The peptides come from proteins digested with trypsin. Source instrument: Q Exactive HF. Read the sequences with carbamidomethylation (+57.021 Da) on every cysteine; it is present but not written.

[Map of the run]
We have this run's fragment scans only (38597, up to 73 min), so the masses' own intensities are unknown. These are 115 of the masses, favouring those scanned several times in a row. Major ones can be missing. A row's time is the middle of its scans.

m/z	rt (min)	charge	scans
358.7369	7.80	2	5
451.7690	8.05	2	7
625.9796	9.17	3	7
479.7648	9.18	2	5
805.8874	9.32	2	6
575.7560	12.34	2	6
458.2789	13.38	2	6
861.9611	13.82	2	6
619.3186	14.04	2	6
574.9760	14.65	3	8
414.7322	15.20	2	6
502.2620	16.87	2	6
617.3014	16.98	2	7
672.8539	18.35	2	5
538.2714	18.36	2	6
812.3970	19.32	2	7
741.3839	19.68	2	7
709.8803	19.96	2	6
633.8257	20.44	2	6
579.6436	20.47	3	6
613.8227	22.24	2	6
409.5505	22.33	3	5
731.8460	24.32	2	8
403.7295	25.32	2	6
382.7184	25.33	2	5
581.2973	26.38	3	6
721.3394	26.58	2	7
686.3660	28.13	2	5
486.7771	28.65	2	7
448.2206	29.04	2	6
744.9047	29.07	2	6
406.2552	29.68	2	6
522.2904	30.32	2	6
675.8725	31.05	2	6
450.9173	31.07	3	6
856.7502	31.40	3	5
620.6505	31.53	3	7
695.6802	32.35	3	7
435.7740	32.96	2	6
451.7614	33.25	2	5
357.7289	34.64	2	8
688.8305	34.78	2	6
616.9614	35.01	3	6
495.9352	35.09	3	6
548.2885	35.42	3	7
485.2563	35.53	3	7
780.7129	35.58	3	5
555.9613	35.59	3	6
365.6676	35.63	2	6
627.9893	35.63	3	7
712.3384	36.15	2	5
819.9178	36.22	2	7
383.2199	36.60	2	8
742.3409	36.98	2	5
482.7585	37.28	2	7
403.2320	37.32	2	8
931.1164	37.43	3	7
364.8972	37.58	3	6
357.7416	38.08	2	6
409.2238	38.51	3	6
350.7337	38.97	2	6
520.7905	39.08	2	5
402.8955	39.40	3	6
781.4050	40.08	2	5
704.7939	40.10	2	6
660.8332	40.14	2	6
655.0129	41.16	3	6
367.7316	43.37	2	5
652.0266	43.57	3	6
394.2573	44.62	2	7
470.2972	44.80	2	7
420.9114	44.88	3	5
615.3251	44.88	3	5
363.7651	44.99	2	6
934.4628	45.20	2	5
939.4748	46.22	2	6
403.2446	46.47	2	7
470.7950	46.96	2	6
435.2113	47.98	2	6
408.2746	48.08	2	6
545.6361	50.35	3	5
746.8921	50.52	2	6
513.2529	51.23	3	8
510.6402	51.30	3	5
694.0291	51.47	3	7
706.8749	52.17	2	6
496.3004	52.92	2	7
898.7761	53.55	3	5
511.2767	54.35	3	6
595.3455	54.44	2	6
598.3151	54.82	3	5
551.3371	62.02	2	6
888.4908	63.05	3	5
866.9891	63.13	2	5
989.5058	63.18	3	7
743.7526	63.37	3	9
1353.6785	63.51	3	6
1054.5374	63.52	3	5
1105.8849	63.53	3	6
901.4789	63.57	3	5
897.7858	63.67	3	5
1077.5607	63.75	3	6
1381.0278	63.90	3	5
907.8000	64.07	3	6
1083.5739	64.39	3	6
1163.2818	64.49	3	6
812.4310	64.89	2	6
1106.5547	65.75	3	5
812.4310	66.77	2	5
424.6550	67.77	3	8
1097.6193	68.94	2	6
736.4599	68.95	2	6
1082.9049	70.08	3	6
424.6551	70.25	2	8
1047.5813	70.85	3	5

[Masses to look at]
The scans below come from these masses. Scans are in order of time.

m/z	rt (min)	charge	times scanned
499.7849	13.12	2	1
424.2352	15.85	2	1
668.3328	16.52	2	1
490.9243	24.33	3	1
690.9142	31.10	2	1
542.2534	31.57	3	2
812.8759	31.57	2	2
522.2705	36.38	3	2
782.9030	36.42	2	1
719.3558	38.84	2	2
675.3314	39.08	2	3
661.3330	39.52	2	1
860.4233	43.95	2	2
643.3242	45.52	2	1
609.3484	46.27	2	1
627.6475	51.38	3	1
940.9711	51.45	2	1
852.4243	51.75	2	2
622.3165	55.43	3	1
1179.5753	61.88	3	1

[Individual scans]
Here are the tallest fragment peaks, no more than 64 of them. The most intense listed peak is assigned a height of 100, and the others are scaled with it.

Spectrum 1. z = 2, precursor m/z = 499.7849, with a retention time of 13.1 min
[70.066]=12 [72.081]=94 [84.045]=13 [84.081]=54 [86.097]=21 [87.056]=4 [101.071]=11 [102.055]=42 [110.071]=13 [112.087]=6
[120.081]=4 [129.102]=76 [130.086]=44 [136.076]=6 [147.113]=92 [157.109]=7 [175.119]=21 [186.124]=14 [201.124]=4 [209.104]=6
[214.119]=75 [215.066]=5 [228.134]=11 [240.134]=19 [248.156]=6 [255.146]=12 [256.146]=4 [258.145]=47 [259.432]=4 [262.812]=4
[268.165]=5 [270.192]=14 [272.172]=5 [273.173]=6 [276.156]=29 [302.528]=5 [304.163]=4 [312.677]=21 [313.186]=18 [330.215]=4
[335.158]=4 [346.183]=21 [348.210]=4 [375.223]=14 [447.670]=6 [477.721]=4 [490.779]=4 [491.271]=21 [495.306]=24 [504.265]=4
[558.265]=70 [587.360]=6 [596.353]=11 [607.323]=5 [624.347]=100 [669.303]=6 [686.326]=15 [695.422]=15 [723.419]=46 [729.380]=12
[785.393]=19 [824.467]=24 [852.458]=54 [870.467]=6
First choice: RLPQEVEK (99%)
Peak annotations: b5 624.347; immonium V 72.081; y1 147.113; y1-H2O 129.102; immonium K-NH3 84.081; b7 852.458; y2-H2O 258.145; b6 723.419; y1-NH3 130.086; immonium E 102.055; y2 276.156; a7 824.467; b4 495.306; precursor-NH3 2+ 491.271; immonium L/I 86.097; b5 2+ 312.677; a6 695.422; y3 375.223; b2 270.192; immonium E-H2O 84.045; y6 729.380; immonium P 70.066; immonium Q 101.071; a5 596.353; immonium R-NH3 112.087; b4 2+ 248.156; b5-NH3 607.323; b5-NH3 2+ 304.163; y4 504.265; precursor-H2O 2+ 490.779

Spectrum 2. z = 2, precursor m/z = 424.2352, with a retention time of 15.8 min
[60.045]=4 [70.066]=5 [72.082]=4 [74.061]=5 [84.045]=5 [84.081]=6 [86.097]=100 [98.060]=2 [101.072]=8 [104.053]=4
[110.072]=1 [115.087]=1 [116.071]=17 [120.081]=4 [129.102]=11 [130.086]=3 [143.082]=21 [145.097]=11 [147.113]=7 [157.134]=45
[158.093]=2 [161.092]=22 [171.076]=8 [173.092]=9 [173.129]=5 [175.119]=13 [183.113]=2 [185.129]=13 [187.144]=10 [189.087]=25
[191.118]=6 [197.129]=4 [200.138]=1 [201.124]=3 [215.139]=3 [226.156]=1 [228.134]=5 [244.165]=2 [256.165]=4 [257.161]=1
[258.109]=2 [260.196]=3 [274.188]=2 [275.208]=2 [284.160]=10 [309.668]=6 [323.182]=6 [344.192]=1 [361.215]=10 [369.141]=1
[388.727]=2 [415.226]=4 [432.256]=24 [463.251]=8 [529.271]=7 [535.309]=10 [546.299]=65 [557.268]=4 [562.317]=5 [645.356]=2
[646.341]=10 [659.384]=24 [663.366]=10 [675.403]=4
First choice: STINASVR (95%)
Peak annotations: immonium L/I 86.097; y5 546.299; b2 189.087; y6 659.384; y4 432.256; a2 161.092; y1 175.119; TI-CO internal 187.144; y3 361.215; b3-H2O 284.160; b2-H2O 171.076; y5-NH3 529.271; IN internal 228.134; immonium T 74.061; TI-H2O internal 197.129; precursor-H2O 2+ 415.226; a1 60.045; immonium V 72.082; TI internal 215.139; y2 274.188; y1-NH3 158.093; y3-NH3 344.192; IN-CO internal 200.138; y2-NH3 257.161

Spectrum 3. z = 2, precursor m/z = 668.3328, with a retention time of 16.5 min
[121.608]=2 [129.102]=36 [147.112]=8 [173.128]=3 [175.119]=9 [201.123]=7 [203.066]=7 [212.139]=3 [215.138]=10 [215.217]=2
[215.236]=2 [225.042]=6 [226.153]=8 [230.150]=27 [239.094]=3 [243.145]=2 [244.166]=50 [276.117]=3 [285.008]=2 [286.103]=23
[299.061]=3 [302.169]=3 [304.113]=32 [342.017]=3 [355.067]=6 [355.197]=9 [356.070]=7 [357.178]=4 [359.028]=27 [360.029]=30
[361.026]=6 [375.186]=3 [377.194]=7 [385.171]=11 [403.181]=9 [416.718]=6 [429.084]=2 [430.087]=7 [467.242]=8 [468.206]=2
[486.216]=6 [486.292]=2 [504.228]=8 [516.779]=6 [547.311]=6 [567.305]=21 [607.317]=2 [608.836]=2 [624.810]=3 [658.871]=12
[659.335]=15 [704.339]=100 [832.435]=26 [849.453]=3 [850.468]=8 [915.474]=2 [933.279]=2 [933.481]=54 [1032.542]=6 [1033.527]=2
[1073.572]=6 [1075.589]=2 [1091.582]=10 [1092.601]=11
First choice: SDTVTKPTEAMR (99%)
Peak annotations: y6 704.339; y8 933.481; b3 304.113; TK internal 230.150; y7 832.435; b3-H2O 286.103; y10 2+ 567.305; precursor-H2O 2+ 659.335; b4-H2O 385.171; y1 175.119; b4 403.181; b5 504.228; y8 2+ 467.242; KP internal 226.153; TV internal 201.123; y3 377.194; b2 203.066; y7 2+ 416.718; y9 2+ 516.779; y9 1032.542; b5-H2O 486.216; TV-CO internal 173.128; TK-H2O internal 212.139; a3 276.117; a4 375.186; y11 2+ 624.810; TVT internal 302.169; y8-H2O 915.474

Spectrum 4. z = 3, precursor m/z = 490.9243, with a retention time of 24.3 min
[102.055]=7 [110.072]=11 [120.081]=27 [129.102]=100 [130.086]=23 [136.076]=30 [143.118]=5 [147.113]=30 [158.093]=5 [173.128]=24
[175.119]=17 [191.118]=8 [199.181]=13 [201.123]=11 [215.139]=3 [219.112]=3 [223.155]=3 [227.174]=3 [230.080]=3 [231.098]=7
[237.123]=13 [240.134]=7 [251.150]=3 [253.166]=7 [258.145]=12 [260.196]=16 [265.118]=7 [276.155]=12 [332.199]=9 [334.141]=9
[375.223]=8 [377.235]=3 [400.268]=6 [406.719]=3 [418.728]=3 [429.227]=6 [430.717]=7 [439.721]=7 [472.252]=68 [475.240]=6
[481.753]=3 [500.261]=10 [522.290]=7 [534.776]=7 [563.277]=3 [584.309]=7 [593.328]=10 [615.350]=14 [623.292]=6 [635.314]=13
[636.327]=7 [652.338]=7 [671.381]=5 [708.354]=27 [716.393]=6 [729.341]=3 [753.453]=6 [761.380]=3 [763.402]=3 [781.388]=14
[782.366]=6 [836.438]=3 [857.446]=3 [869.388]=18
First choice: LRSDYKDAFVEK (99%)
Peak annotations: y1-H2O 129.102; b4 472.252; immonium Y 136.076; y1 147.113; y6 708.354; immonium F 120.081; y1-NH3 130.086; b5 635.314; y2-H2O 258.145; y2 276.155; y8 2+ 500.261; y5 593.328; DAF internal 334.141; y3 375.223; AF-CO internal 191.118; immonium E 102.055; b7-H2O 2+ 430.717; b7 2+ 439.721; b2-NH3 253.166; y4 522.290; b8 2+ 475.240; AF internal 219.112; y7 2+ 418.728; b6 763.402

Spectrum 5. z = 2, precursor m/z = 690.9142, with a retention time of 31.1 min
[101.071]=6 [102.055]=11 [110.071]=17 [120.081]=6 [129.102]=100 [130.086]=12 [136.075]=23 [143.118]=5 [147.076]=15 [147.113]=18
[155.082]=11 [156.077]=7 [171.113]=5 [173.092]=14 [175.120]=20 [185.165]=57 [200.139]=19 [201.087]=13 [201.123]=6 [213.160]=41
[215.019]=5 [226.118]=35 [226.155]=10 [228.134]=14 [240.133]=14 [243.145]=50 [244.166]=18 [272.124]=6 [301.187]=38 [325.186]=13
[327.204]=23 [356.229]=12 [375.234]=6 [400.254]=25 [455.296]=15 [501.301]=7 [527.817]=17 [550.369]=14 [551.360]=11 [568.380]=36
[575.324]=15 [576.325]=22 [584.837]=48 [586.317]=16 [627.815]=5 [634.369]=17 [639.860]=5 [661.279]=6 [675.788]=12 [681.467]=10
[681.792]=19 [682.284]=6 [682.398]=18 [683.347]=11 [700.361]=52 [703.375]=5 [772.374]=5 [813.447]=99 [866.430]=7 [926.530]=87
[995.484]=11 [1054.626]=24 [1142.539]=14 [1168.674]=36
First choice: LVNKLLNGEVGPK (50%); IVNKLLNGEVGPK (50%)
The sequence fits with Ile and with Leu.
Peak annotations, taking the likeliest candidate: y1-H2O 129.102; y8 813.447; y9 926.530; a2 185.165; y7 700.361; NK internal 243.145; y11 2+ 584.837; b2 213.160; y3 301.187; y11 1168.674; b5 568.380; y4 400.254; y10 1054.626; b3 327.204; y11-NH3 2+ 576.325; LN-CO internal 200.139; y1 147.113; precursor-NH3 2+ 682.398; y2 244.166; y10 2+ 527.817; y12 2+ 634.369; y6 586.317; b4 455.296; b5-H2O 550.369; LN internal 228.134; NKL internal 356.229; y1-NH3 130.086; immonium E 102.055; b5-NH3 551.360; GP internal 155.082; y2-H2O 226.155; b6 681.467

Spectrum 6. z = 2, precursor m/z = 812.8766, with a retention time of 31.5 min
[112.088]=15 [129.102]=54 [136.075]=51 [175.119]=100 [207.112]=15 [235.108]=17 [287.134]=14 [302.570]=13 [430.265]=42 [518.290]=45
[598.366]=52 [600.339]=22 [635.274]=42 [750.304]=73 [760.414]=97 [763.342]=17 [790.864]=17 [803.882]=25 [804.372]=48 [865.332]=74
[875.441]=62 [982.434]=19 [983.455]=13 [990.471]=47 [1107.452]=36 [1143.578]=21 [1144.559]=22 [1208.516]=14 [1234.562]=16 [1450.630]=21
First choice: YAREDDDLETLER (99%)
Peak annotations: y1 175.119; y6 760.414; b7 865.332; b6 750.304; y7 875.441; immonium Y 136.075; precursor-NH3 2+ 804.372; y8 990.471; y4 518.290; b5 635.274; b9 1107.452; precursor-H2O 2+ 803.882; b12 1450.630; b2 235.108; y10 1234.562; immonium R-NH3 112.088; a2 207.112; b10 1208.516; y2-NH3 287.134

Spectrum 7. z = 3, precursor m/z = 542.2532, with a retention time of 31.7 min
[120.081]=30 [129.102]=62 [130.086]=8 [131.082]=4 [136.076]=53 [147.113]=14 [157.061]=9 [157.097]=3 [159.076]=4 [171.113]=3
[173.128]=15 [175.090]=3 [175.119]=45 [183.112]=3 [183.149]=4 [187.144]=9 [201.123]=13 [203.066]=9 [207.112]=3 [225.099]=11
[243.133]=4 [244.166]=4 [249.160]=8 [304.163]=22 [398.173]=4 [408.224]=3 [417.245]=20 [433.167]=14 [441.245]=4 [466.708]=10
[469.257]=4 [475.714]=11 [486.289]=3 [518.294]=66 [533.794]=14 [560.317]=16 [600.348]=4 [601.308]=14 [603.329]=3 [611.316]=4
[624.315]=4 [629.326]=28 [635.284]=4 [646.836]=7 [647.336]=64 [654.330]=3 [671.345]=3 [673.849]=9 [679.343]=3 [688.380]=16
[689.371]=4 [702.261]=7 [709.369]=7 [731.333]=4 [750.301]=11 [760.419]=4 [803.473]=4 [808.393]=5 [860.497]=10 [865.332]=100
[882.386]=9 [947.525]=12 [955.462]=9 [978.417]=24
Same neutral mass as scan 6, in a different charge state and at about the same time. Recurring here: that scan's b5, b6, b7, y1, y4 and y6.
First choice: YAREDDDLETLER (99%)
Peak annotations: b7 865.332; y4 518.294; y5 647.336; immonium Y 136.076; y1 175.119; y5-H2O 629.326; b8 978.417; y2 304.163; y3 417.245; b7 2+ 433.167; b6 750.301; y6 760.419; LE internal 243.133; b5 635.284; a2 207.112

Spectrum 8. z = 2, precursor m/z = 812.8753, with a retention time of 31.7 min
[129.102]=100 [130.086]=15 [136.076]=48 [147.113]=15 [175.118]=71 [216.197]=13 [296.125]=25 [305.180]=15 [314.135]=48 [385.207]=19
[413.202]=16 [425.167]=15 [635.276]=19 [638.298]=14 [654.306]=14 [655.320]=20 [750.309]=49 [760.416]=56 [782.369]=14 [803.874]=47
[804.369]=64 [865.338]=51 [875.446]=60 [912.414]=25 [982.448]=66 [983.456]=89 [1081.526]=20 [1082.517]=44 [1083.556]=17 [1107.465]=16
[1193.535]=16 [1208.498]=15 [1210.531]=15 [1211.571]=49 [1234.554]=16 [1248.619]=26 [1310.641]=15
The same neutral mass as scan 7, in a different charge state and at about the same time. Recurring here: that scan's b5, b6, b7, y1 and y6.
First choice: YAREDDDLETLER (99%)
Peak annotations: y1 175.118; precursor-NH3 2+ 804.369; y7 875.446; y6 760.416; b7 865.338; b6 750.309; immonium Y 136.076; precursor-H2O 2+ 803.874; b5 635.276; y10 1234.554; b9 1107.465; b10 1208.498

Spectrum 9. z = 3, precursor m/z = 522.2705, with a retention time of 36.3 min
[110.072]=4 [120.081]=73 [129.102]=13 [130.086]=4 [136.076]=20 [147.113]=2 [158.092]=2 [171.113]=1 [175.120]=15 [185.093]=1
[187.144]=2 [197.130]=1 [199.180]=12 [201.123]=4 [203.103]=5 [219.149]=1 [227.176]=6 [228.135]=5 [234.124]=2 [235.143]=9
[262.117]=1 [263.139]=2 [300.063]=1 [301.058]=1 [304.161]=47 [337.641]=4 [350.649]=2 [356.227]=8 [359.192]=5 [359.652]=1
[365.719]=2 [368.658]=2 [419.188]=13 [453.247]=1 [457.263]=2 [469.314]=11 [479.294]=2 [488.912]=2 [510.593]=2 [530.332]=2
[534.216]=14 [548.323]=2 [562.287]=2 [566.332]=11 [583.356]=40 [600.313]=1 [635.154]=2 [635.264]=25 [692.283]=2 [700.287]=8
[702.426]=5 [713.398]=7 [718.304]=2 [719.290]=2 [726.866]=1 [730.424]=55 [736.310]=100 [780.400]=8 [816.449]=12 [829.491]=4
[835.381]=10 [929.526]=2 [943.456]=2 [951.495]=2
First choice: KGVAINFVTTDDER (99%)
Peak annotations: y6 736.310; immonium F 120.081; b7 730.424; y2 304.161; b6 583.356; y5 635.264; y1 175.120; y4 534.216; y3 419.188; b6-NH3 566.332; b5 469.314; y7 835.381; b4 356.227; b7-NH3 713.398; IN internal 228.135; a7 702.426; TT internal 203.103; b8 829.491; VT internal 201.123; y6-H2O 718.304; b7 2+ 365.719; y6 2+ 368.658; NF-CO internal 234.124; y6-NH3 719.290; b9-NH3 2+ 457.263; y1-NH3 158.092; TT-H2O internal 185.093; y6-H2O 2+ 359.652; VA internal 171.113; NF internal 262.117

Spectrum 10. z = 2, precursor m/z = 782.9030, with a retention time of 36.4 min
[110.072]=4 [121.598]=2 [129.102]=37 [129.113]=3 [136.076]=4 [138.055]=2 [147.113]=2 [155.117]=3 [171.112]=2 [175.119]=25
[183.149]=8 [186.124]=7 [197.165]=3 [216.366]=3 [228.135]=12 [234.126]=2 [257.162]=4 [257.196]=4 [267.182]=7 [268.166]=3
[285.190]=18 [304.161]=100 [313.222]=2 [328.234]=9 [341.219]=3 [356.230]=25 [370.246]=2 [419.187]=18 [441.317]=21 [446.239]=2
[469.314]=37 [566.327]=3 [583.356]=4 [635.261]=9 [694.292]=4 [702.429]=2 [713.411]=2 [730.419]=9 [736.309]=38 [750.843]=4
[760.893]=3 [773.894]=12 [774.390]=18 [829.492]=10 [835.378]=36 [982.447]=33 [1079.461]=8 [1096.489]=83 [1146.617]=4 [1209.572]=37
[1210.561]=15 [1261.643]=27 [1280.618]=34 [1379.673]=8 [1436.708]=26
The same neutral mass as scan 9, in a different charge state and at about the same time. The peaks in common include that scan's b7, b8, y1, y2, y3, y5, y6 and y7.
First choice: KGVAINFVTTDDER (99%)
Peak annotations: y2 304.161; y9 1096.489; y6 736.309; y10 1209.572; b5 469.314; y7 835.378; y11 1280.618; y8 982.447; b12 1261.643; y13 1436.708; b4 356.230; y1 175.119; a5 441.317; b3 285.190; y3 419.187; precursor-NH3 2+ 774.390; precursor-H2O 2+ 773.894; IN internal 228.135; b8 829.492; y5 635.261; a4 328.234; b7 730.419; y12 1379.673; y9-NH3 1079.461; b3-H2O 267.182; b2 186.124; b6 583.356; a3 257.196; b11 1146.617; GVAI internal 341.219; b3-NH3 268.166; b6-NH3 566.327; immonium R 129.113; a7 702.429; AINF internal 446.239; VA internal 171.112

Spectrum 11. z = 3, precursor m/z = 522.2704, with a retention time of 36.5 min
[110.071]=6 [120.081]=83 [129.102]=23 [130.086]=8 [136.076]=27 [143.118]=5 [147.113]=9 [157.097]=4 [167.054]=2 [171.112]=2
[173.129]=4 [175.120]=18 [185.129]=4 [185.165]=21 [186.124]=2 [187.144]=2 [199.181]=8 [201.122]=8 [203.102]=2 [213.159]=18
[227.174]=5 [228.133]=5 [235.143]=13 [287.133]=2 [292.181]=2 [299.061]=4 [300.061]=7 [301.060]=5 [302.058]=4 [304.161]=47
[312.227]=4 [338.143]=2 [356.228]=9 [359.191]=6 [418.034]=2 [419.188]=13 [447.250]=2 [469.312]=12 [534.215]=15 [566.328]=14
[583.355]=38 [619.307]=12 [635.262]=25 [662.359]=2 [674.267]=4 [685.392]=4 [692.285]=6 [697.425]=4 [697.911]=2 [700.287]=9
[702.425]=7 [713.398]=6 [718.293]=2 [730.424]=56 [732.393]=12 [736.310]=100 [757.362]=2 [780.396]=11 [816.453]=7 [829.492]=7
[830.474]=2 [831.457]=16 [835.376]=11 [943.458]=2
Same precursor as scan 9 and at about the same time. Recurring here: scan 9's b8, y1, y2, y3, y4, y5, y6 and y7.
First choice: KGVAINFVTTDDER (99%)
Peak annotations: y6 736.310; immonium F 120.081; b7 730.424; y2 304.161; b6 583.355; y5 635.262; GV-CO internal 129.102; y1 175.120; y4 534.215; b6-NH3 566.328; y3 419.188; b5 469.312; y7 835.376; b4 356.228; VT internal 201.122; b8 829.492; a7 702.425; b7-NH3 713.398; VA-CO internal 143.118; IN internal 228.133; GV internal 157.097; VT-CO internal 173.129; AI internal 185.129; VA internal 171.112; y2-NH3 287.133; y6-H2O 718.293; b2 186.124; TT internal 203.102; b6 2+ 292.181

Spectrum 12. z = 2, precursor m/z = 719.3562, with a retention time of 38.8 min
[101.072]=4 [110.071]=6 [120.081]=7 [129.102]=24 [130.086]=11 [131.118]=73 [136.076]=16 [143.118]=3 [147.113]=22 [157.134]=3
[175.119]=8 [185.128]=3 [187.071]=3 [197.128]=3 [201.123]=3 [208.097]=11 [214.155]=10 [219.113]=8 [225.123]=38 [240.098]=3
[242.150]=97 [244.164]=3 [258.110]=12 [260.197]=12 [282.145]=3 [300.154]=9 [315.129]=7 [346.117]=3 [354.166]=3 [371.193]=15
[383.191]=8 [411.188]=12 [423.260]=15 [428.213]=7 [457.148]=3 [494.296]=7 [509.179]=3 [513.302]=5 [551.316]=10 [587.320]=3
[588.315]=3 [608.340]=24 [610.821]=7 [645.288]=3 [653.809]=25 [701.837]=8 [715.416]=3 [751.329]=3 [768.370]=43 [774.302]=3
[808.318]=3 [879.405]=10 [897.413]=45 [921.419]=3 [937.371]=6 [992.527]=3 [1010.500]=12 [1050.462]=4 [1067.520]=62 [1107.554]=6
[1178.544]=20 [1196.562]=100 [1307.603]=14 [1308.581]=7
First choice: none found

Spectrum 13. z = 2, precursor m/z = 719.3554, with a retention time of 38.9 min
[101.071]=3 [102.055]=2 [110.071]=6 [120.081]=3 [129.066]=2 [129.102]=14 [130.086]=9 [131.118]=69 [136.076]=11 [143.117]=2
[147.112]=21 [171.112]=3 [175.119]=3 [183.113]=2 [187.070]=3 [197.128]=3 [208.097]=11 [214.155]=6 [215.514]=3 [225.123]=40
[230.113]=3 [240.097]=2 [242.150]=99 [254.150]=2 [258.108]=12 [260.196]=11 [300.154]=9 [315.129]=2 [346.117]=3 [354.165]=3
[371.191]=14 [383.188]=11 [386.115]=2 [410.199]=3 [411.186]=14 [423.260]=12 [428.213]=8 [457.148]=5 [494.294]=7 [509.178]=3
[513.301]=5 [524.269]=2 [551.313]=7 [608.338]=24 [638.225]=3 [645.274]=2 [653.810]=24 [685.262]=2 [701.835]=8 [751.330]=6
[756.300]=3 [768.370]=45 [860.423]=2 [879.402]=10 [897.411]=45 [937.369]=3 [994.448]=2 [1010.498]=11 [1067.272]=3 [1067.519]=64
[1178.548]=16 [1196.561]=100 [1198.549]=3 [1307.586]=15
First choice: no confident match

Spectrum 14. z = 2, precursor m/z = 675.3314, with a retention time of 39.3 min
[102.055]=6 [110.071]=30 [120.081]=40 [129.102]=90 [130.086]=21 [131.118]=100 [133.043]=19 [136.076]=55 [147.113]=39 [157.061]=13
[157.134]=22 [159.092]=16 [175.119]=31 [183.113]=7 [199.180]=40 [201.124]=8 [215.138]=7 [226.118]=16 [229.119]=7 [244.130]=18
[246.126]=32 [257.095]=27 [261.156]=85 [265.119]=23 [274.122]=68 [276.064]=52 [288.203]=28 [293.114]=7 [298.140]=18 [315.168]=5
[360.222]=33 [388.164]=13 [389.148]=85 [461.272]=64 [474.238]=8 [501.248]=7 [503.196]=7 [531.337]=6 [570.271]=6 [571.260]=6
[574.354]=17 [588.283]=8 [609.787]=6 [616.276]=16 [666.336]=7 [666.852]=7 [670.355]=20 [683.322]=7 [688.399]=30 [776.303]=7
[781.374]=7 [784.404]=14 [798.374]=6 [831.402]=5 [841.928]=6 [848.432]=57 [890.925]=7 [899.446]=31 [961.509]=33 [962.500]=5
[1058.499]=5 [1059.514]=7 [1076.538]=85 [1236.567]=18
First choice: LCDLCNITVNK (99%)
Peak annotations: y1-H2O 129.102; y9 1076.538; y2 261.156; b3 389.148; b2 274.122; y4 461.272; y7 848.432; CD internal 276.064; y1 147.113; y8 961.509; y3 360.222; a2 246.126; y6 688.399; y1-NH3 130.086; immonium C(cam) 133.043; y2-NH3 244.130; y10 1236.567; y5 574.354; LCN internal 388.164; TV internal 201.124; TV-H2O internal 183.113; IT internal 215.138; DL internal 229.119; b6 776.303; y9-NH3 1059.514; LCNI internal 501.248; y10-H2O 2+ 609.787; TVN internal 315.168; y7-NH3 831.402

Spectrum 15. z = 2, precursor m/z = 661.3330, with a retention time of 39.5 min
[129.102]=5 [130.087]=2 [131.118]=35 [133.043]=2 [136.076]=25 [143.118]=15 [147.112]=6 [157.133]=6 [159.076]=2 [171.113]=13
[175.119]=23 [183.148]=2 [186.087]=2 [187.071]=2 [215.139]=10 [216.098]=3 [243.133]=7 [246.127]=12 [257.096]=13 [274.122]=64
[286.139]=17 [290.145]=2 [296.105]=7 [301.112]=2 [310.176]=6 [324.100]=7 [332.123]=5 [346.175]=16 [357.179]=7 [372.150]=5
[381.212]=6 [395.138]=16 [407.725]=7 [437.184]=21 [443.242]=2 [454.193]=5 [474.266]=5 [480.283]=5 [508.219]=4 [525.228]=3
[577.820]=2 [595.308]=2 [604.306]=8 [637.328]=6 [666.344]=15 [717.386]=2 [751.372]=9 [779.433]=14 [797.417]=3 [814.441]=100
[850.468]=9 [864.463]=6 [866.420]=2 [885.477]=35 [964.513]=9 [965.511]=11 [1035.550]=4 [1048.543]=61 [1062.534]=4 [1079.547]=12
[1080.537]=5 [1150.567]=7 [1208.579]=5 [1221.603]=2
First choice: LCYAPISQVDR (99%)
Peak annotations: y7 814.441; b2 274.122; y9 1048.543; y8 885.477; immonium Y 136.076; y1 175.119; b3 437.184; CYA internal 395.138; a2 246.127; y5 604.306; y7 2+ 407.725; CY internal 324.100; CY-CO internal 296.105; y10 1208.579; b4 508.219; SQ internal 216.098; y7-NH3 797.417; y6 717.386; immonium C(cam) 133.043; y8 2+ 443.242; y2 290.145

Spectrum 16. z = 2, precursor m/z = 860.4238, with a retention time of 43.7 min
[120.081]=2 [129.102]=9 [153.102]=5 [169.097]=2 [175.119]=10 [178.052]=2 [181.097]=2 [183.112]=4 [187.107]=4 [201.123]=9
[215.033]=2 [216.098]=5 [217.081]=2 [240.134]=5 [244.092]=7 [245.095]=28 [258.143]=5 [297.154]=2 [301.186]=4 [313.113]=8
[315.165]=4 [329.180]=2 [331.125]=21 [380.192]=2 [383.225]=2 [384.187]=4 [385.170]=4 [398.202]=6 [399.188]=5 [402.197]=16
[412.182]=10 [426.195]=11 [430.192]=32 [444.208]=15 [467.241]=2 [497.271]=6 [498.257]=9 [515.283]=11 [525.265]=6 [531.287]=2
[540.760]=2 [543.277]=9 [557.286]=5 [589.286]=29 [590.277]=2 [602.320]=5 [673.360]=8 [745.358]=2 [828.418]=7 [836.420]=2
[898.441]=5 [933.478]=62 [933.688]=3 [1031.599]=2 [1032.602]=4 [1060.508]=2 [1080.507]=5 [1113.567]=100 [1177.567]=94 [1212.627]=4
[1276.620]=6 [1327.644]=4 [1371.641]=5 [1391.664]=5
First choice: ISGADVPM(+15.99)PYAANLER (99%)
Peak annotations: y10-CH4SO 1113.567; y10 1177.567; y8 933.478; y10 2+ 589.286; PM(+15.99) internal 245.095; SGAD internal 331.125; b5 444.208; a6 515.283; b5-H2O 426.195; y1 175.119; b2 201.123; b6 543.277; y6 673.360; precursor-CH4SO 2+ 828.418; GAD internal 244.092; b6-H2O 525.265; y11 1276.620; y5 602.320; y9 1080.507; y10-CH4SO 2+ 557.286; b3-H2O 240.134; SGA internal 216.098; y12 1391.664; b3 258.143; b2-H2O 183.112; y11-CH4SO 1212.627; a4 301.186; y9 2+ 540.760; y7 836.420; b4 329.180; y8 2+ 467.241; y4 531.287

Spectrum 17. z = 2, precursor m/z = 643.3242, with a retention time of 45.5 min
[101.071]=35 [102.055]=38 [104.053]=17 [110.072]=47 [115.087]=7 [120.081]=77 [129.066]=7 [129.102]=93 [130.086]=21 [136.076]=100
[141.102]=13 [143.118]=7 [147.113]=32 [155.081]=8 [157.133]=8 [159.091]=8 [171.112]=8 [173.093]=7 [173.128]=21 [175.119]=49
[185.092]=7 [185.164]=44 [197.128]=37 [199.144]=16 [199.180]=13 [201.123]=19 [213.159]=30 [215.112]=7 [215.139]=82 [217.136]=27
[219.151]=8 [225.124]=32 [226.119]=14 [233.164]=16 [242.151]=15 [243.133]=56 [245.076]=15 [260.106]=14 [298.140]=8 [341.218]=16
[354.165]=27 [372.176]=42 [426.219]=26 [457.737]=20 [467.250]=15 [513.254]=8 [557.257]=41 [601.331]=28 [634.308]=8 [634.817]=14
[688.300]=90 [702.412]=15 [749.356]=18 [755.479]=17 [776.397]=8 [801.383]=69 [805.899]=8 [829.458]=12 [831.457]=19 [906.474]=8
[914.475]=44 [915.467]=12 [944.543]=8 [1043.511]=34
First choice: ELEILMMHNR (50%); ELELLMMHNR (50%)
The sequence fits with Ile and with Leu.
Peak annotations, taking the likeliest candidate: y5 688.300; a2 215.139; y6 801.383; b2 243.133; y1 175.119; immonium H 110.072; y7 914.475; b3 372.176; y4 557.257; a1 102.055; y8 1043.511; b2-H2O 225.124; b3-H2O 354.165; y3 426.219; y7 2+ 457.737; immonium M 104.053; b4-H2O 467.250; y8-H2O 2+ 513.254

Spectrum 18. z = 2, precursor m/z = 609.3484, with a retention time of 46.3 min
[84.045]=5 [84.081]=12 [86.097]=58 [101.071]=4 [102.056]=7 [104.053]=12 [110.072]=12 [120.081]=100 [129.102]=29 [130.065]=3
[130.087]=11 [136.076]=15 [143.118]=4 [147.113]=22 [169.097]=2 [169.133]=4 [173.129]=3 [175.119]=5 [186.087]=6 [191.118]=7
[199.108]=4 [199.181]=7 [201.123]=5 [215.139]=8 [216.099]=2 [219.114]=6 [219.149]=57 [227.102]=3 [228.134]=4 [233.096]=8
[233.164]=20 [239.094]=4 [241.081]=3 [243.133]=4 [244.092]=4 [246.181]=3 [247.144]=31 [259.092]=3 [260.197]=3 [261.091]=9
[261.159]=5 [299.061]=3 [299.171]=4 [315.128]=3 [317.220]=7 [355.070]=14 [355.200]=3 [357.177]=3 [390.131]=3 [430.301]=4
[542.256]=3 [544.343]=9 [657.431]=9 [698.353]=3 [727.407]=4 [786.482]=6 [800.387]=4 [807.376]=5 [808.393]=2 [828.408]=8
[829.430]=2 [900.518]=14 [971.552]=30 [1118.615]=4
First choice: VFANEINIAVK (99%)
Peak annotations: immonium F 120.081; immonium L/I 86.097; a2 219.149; b2 247.144; y9 971.552; y1-H2O 129.102; y1 147.113; y8 900.518; immonium K-NH3 84.081; y1-NH3 130.087; y5 544.343; y6 657.431; EI-CO internal 215.139; y3 317.220; immonium E 102.056; FA-CO internal 191.118; y7 786.482; AN internal 186.087; FA internal 219.114; immonium E-H2O 84.045; EI internal 243.133; y10 1118.615; y4 430.301; IN internal 228.134; NE internal 244.092; NIA internal 299.171; y2 246.181; ANE internal 315.128; NEI internal 357.177; NE-CO internal 216.099

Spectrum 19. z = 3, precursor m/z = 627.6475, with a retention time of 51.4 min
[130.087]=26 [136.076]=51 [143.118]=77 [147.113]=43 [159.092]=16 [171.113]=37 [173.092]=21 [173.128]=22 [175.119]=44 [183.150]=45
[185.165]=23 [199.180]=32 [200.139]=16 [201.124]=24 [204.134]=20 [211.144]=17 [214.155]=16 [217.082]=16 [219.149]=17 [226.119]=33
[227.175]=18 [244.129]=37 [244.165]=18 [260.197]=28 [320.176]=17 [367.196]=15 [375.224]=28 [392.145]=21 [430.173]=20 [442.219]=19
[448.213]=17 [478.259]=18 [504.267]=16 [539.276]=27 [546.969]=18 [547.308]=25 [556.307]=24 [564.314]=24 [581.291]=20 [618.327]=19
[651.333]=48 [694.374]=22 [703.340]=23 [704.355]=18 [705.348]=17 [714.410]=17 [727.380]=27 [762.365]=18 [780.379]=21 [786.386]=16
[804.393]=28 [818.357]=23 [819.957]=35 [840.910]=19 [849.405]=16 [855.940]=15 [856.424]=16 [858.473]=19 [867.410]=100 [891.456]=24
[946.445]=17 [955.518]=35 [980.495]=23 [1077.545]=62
First choice: GLKEQM(+15.99)TPLSEFEDKL (99%)
Peak annotations: y7 867.410; a2 143.118; y9 1077.545; y5 651.333; b2 171.113; y2 260.197; y3 375.224; b7 804.393; y9 2+ 539.276; b5 556.307; y8 980.495; b6 703.340; y6 780.379; FED internal 392.145; y10-NH3 2+ 581.291; b8-H2O 2+ 442.219; y6-H2O 762.365; b7-H2O 786.386; y4 504.267; y7-H2O 849.405

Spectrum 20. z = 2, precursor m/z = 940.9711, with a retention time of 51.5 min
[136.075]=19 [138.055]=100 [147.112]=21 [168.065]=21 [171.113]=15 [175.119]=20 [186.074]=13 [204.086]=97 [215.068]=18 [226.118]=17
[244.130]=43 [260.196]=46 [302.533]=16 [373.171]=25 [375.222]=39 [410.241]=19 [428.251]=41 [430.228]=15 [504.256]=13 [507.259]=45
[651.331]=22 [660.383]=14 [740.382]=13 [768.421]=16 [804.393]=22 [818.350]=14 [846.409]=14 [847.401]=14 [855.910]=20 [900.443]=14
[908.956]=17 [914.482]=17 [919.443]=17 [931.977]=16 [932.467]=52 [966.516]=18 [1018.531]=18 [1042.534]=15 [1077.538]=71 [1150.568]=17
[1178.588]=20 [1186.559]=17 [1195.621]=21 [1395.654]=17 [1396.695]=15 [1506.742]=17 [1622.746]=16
The same neutral mass as scan 19, at another charge and at about the same time. Shared peaks include that scan's b2, b7, y2, y3, y4, y5 and y9.
First choice: GLKEQM(+15.99)TPLSEFEDKL (99%)
Peak annotations: y9 1077.538; precursor-NH3 2+ 932.467; y2 260.196; b4 428.251; y3 375.222; EDK internal 373.171; y5 651.331; b7 804.393; y10 1178.588; y14 2+ 855.910; b4-H2O 410.241; precursor-H2O 2+ 931.977; b2 171.113; y14-NH3 2+ 847.401; y4 504.256

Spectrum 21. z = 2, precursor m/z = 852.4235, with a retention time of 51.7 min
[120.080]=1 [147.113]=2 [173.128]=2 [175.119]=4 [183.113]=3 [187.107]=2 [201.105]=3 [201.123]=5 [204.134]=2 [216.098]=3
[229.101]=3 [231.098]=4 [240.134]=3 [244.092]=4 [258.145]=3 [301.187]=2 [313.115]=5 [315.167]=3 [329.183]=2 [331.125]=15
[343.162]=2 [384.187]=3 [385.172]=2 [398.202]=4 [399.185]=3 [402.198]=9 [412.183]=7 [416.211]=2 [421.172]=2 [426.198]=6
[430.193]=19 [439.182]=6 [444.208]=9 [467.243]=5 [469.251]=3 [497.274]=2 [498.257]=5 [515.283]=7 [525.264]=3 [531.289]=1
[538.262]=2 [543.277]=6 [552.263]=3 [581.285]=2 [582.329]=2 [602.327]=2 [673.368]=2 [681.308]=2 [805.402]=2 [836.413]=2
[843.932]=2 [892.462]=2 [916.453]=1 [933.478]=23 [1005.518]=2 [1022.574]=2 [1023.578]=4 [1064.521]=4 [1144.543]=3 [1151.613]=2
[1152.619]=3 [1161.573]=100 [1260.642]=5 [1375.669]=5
Compared with scan 16, this peptide measures about 16.00 Da lighter. Recurring here: scan 16's b5, b6, y1, y4, y5, y6, y8 and y8 2+. Shifted by that mass, divided by the ion's charge: scan 16's y9 to 1064.521, y10 to 1161.573, y10 2+ to 581.285, y11 to 1260.642, y12 to 1375.669.
First choice: ISGADVPMPYAANLER (99%)
Peak annotations: y10 1161.573; y8 933.478; SGAD internal 331.125; b5 444.208; a6 515.283; b6 543.277; b5-H2O 426.198; y11 1260.642; b2 201.123; y8 2+ 467.243; y12 1375.669; GAD internal 244.092; y9 1064.521; y1 175.119; b6-H2O 525.264; b3-H2O 240.134; b3 258.145; y10-NH3 1144.543; b2-H2O 183.113; PM-CO internal 201.105; SGA internal 216.098; PM internal 229.101; y6 673.368; y5 602.327; b4 329.183; GADV internal 343.162; y10 2+ 581.285; a2 173.128; a4 301.187; a5 416.211; y4 531.289; y8-NH3 916.453

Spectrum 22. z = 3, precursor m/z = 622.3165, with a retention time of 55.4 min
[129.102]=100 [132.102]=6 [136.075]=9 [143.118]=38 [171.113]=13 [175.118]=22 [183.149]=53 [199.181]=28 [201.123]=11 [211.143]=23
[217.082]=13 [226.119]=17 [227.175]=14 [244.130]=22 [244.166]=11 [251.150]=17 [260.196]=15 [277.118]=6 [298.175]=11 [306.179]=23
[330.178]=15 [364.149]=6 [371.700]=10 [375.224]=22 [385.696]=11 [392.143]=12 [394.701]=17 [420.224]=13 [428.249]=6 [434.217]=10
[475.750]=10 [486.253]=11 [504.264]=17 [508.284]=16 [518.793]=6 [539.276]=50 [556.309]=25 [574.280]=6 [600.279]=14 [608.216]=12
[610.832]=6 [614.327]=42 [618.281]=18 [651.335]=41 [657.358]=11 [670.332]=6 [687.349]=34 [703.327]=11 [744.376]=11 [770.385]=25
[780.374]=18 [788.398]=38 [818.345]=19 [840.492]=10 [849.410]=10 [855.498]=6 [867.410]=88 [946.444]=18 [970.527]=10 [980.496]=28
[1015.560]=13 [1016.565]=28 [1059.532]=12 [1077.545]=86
Compared with scan 19, this peptide measures about 15.99 Da lighter. Recurring here: that scan's y3, y4, y5, y6, y7, y8, y9 and y9 2+. Moved by the same mass: that scan's b6 to 687.349, b7 to 788.398.
First choice: GLKEQMTPLSEFEDKL (99%)
Peak annotations: y7 867.410; y9 1077.545; PL-CO internal 183.149; y9 2+ 539.276; y5 651.335; b7 788.398; a2 143.118; b6 687.349; y8 980.496; b7-H2O 770.385; b5 556.309; PL internal 211.143; DK internal 244.130; y3 375.224; y6 780.374; y4 504.264; b7 2+ 394.701; y2 260.196; b2 171.113; SE internal 217.082; FED internal 392.143; y9-H2O 1059.532; y4-H2O 486.253; PLS internal 298.175; b7-H2O 2+ 385.696; PLSEFE internal 703.327; LS internal 201.123; EF internal 277.118; SEF internal 364.149; b4 428.249; y1 132.102

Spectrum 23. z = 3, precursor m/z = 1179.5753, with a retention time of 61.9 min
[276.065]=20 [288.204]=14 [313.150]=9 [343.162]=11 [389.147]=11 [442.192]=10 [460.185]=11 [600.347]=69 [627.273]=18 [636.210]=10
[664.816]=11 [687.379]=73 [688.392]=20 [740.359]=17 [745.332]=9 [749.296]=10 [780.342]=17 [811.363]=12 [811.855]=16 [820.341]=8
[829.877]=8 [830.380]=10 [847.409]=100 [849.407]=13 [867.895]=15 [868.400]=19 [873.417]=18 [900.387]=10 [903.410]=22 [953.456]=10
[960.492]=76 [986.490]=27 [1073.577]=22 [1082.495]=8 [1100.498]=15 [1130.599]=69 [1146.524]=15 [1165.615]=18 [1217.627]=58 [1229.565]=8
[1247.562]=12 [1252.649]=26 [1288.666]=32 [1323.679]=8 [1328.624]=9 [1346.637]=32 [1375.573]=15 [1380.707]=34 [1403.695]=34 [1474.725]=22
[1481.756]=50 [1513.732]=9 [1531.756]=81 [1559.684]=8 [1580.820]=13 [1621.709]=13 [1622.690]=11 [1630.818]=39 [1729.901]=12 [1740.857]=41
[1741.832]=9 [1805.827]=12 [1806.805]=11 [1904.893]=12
First choice: FVPSQEGQLCTVCDLAVVGADASGLLCSPSQIR via the M+2 peak (99%)
Peak annotations: y7 847.409; y15 1531.756; y8 960.492; y6 687.379; y5 600.347; y10 1130.599; y11 1217.627; y16 1630.818; y13 1403.695; y12 1288.666; b12 1346.637; b9 986.490; y9 1073.577; y14 1474.725; CD internal 276.065; b8 873.417; PSQEGQ internal 627.273; b10 1146.524; y2 288.204; b14 1621.709; b17 1904.893; b16 1805.827; y17 1729.901; b11 1247.562; VGAD internal 343.162; CDL internal 389.147; CDLA internal 460.185; y7-NH3 830.380; PSQE internal 442.192; b12-H2O 1328.624; PSQ internal 313.150; y15-H2O 1513.732; b11-H2O 1229.565

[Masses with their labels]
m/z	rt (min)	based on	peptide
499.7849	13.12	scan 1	RLPQEVEK
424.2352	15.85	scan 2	STINASVR
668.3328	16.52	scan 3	SDTVTKPTEAMR
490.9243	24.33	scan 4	LRSDYKDAFVEK
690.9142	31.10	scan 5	LVNKLLNGEVGPK (I or L uncertain)
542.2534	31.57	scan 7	YAREDDDLETLER
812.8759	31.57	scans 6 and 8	YAREDDDLETLER
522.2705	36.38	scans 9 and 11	KGVAINFVTTDDER
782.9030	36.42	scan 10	KGVAINFVTTDDER
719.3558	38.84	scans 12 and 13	unassigned
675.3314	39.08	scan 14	LCDLCNITVNK
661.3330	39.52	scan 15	LCYAPISQVDR
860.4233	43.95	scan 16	ISGADVPM(+15.99)PYAANLER
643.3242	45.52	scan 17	ELEILMMHNR (I or L uncertain)
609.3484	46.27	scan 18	VFANEINIAVK
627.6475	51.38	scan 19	GLKEQM(+15.99)TPLSEFEDKL
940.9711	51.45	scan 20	GLKEQM(+15.99)TPLSEFEDKL
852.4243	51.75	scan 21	ISGADVPMPYAANLER
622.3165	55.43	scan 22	GLKEQMTPLSEFEDKL
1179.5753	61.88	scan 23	FVPSQEGQLCTVCDLAVVGADASGLLCSPSQIR via the M+2 peak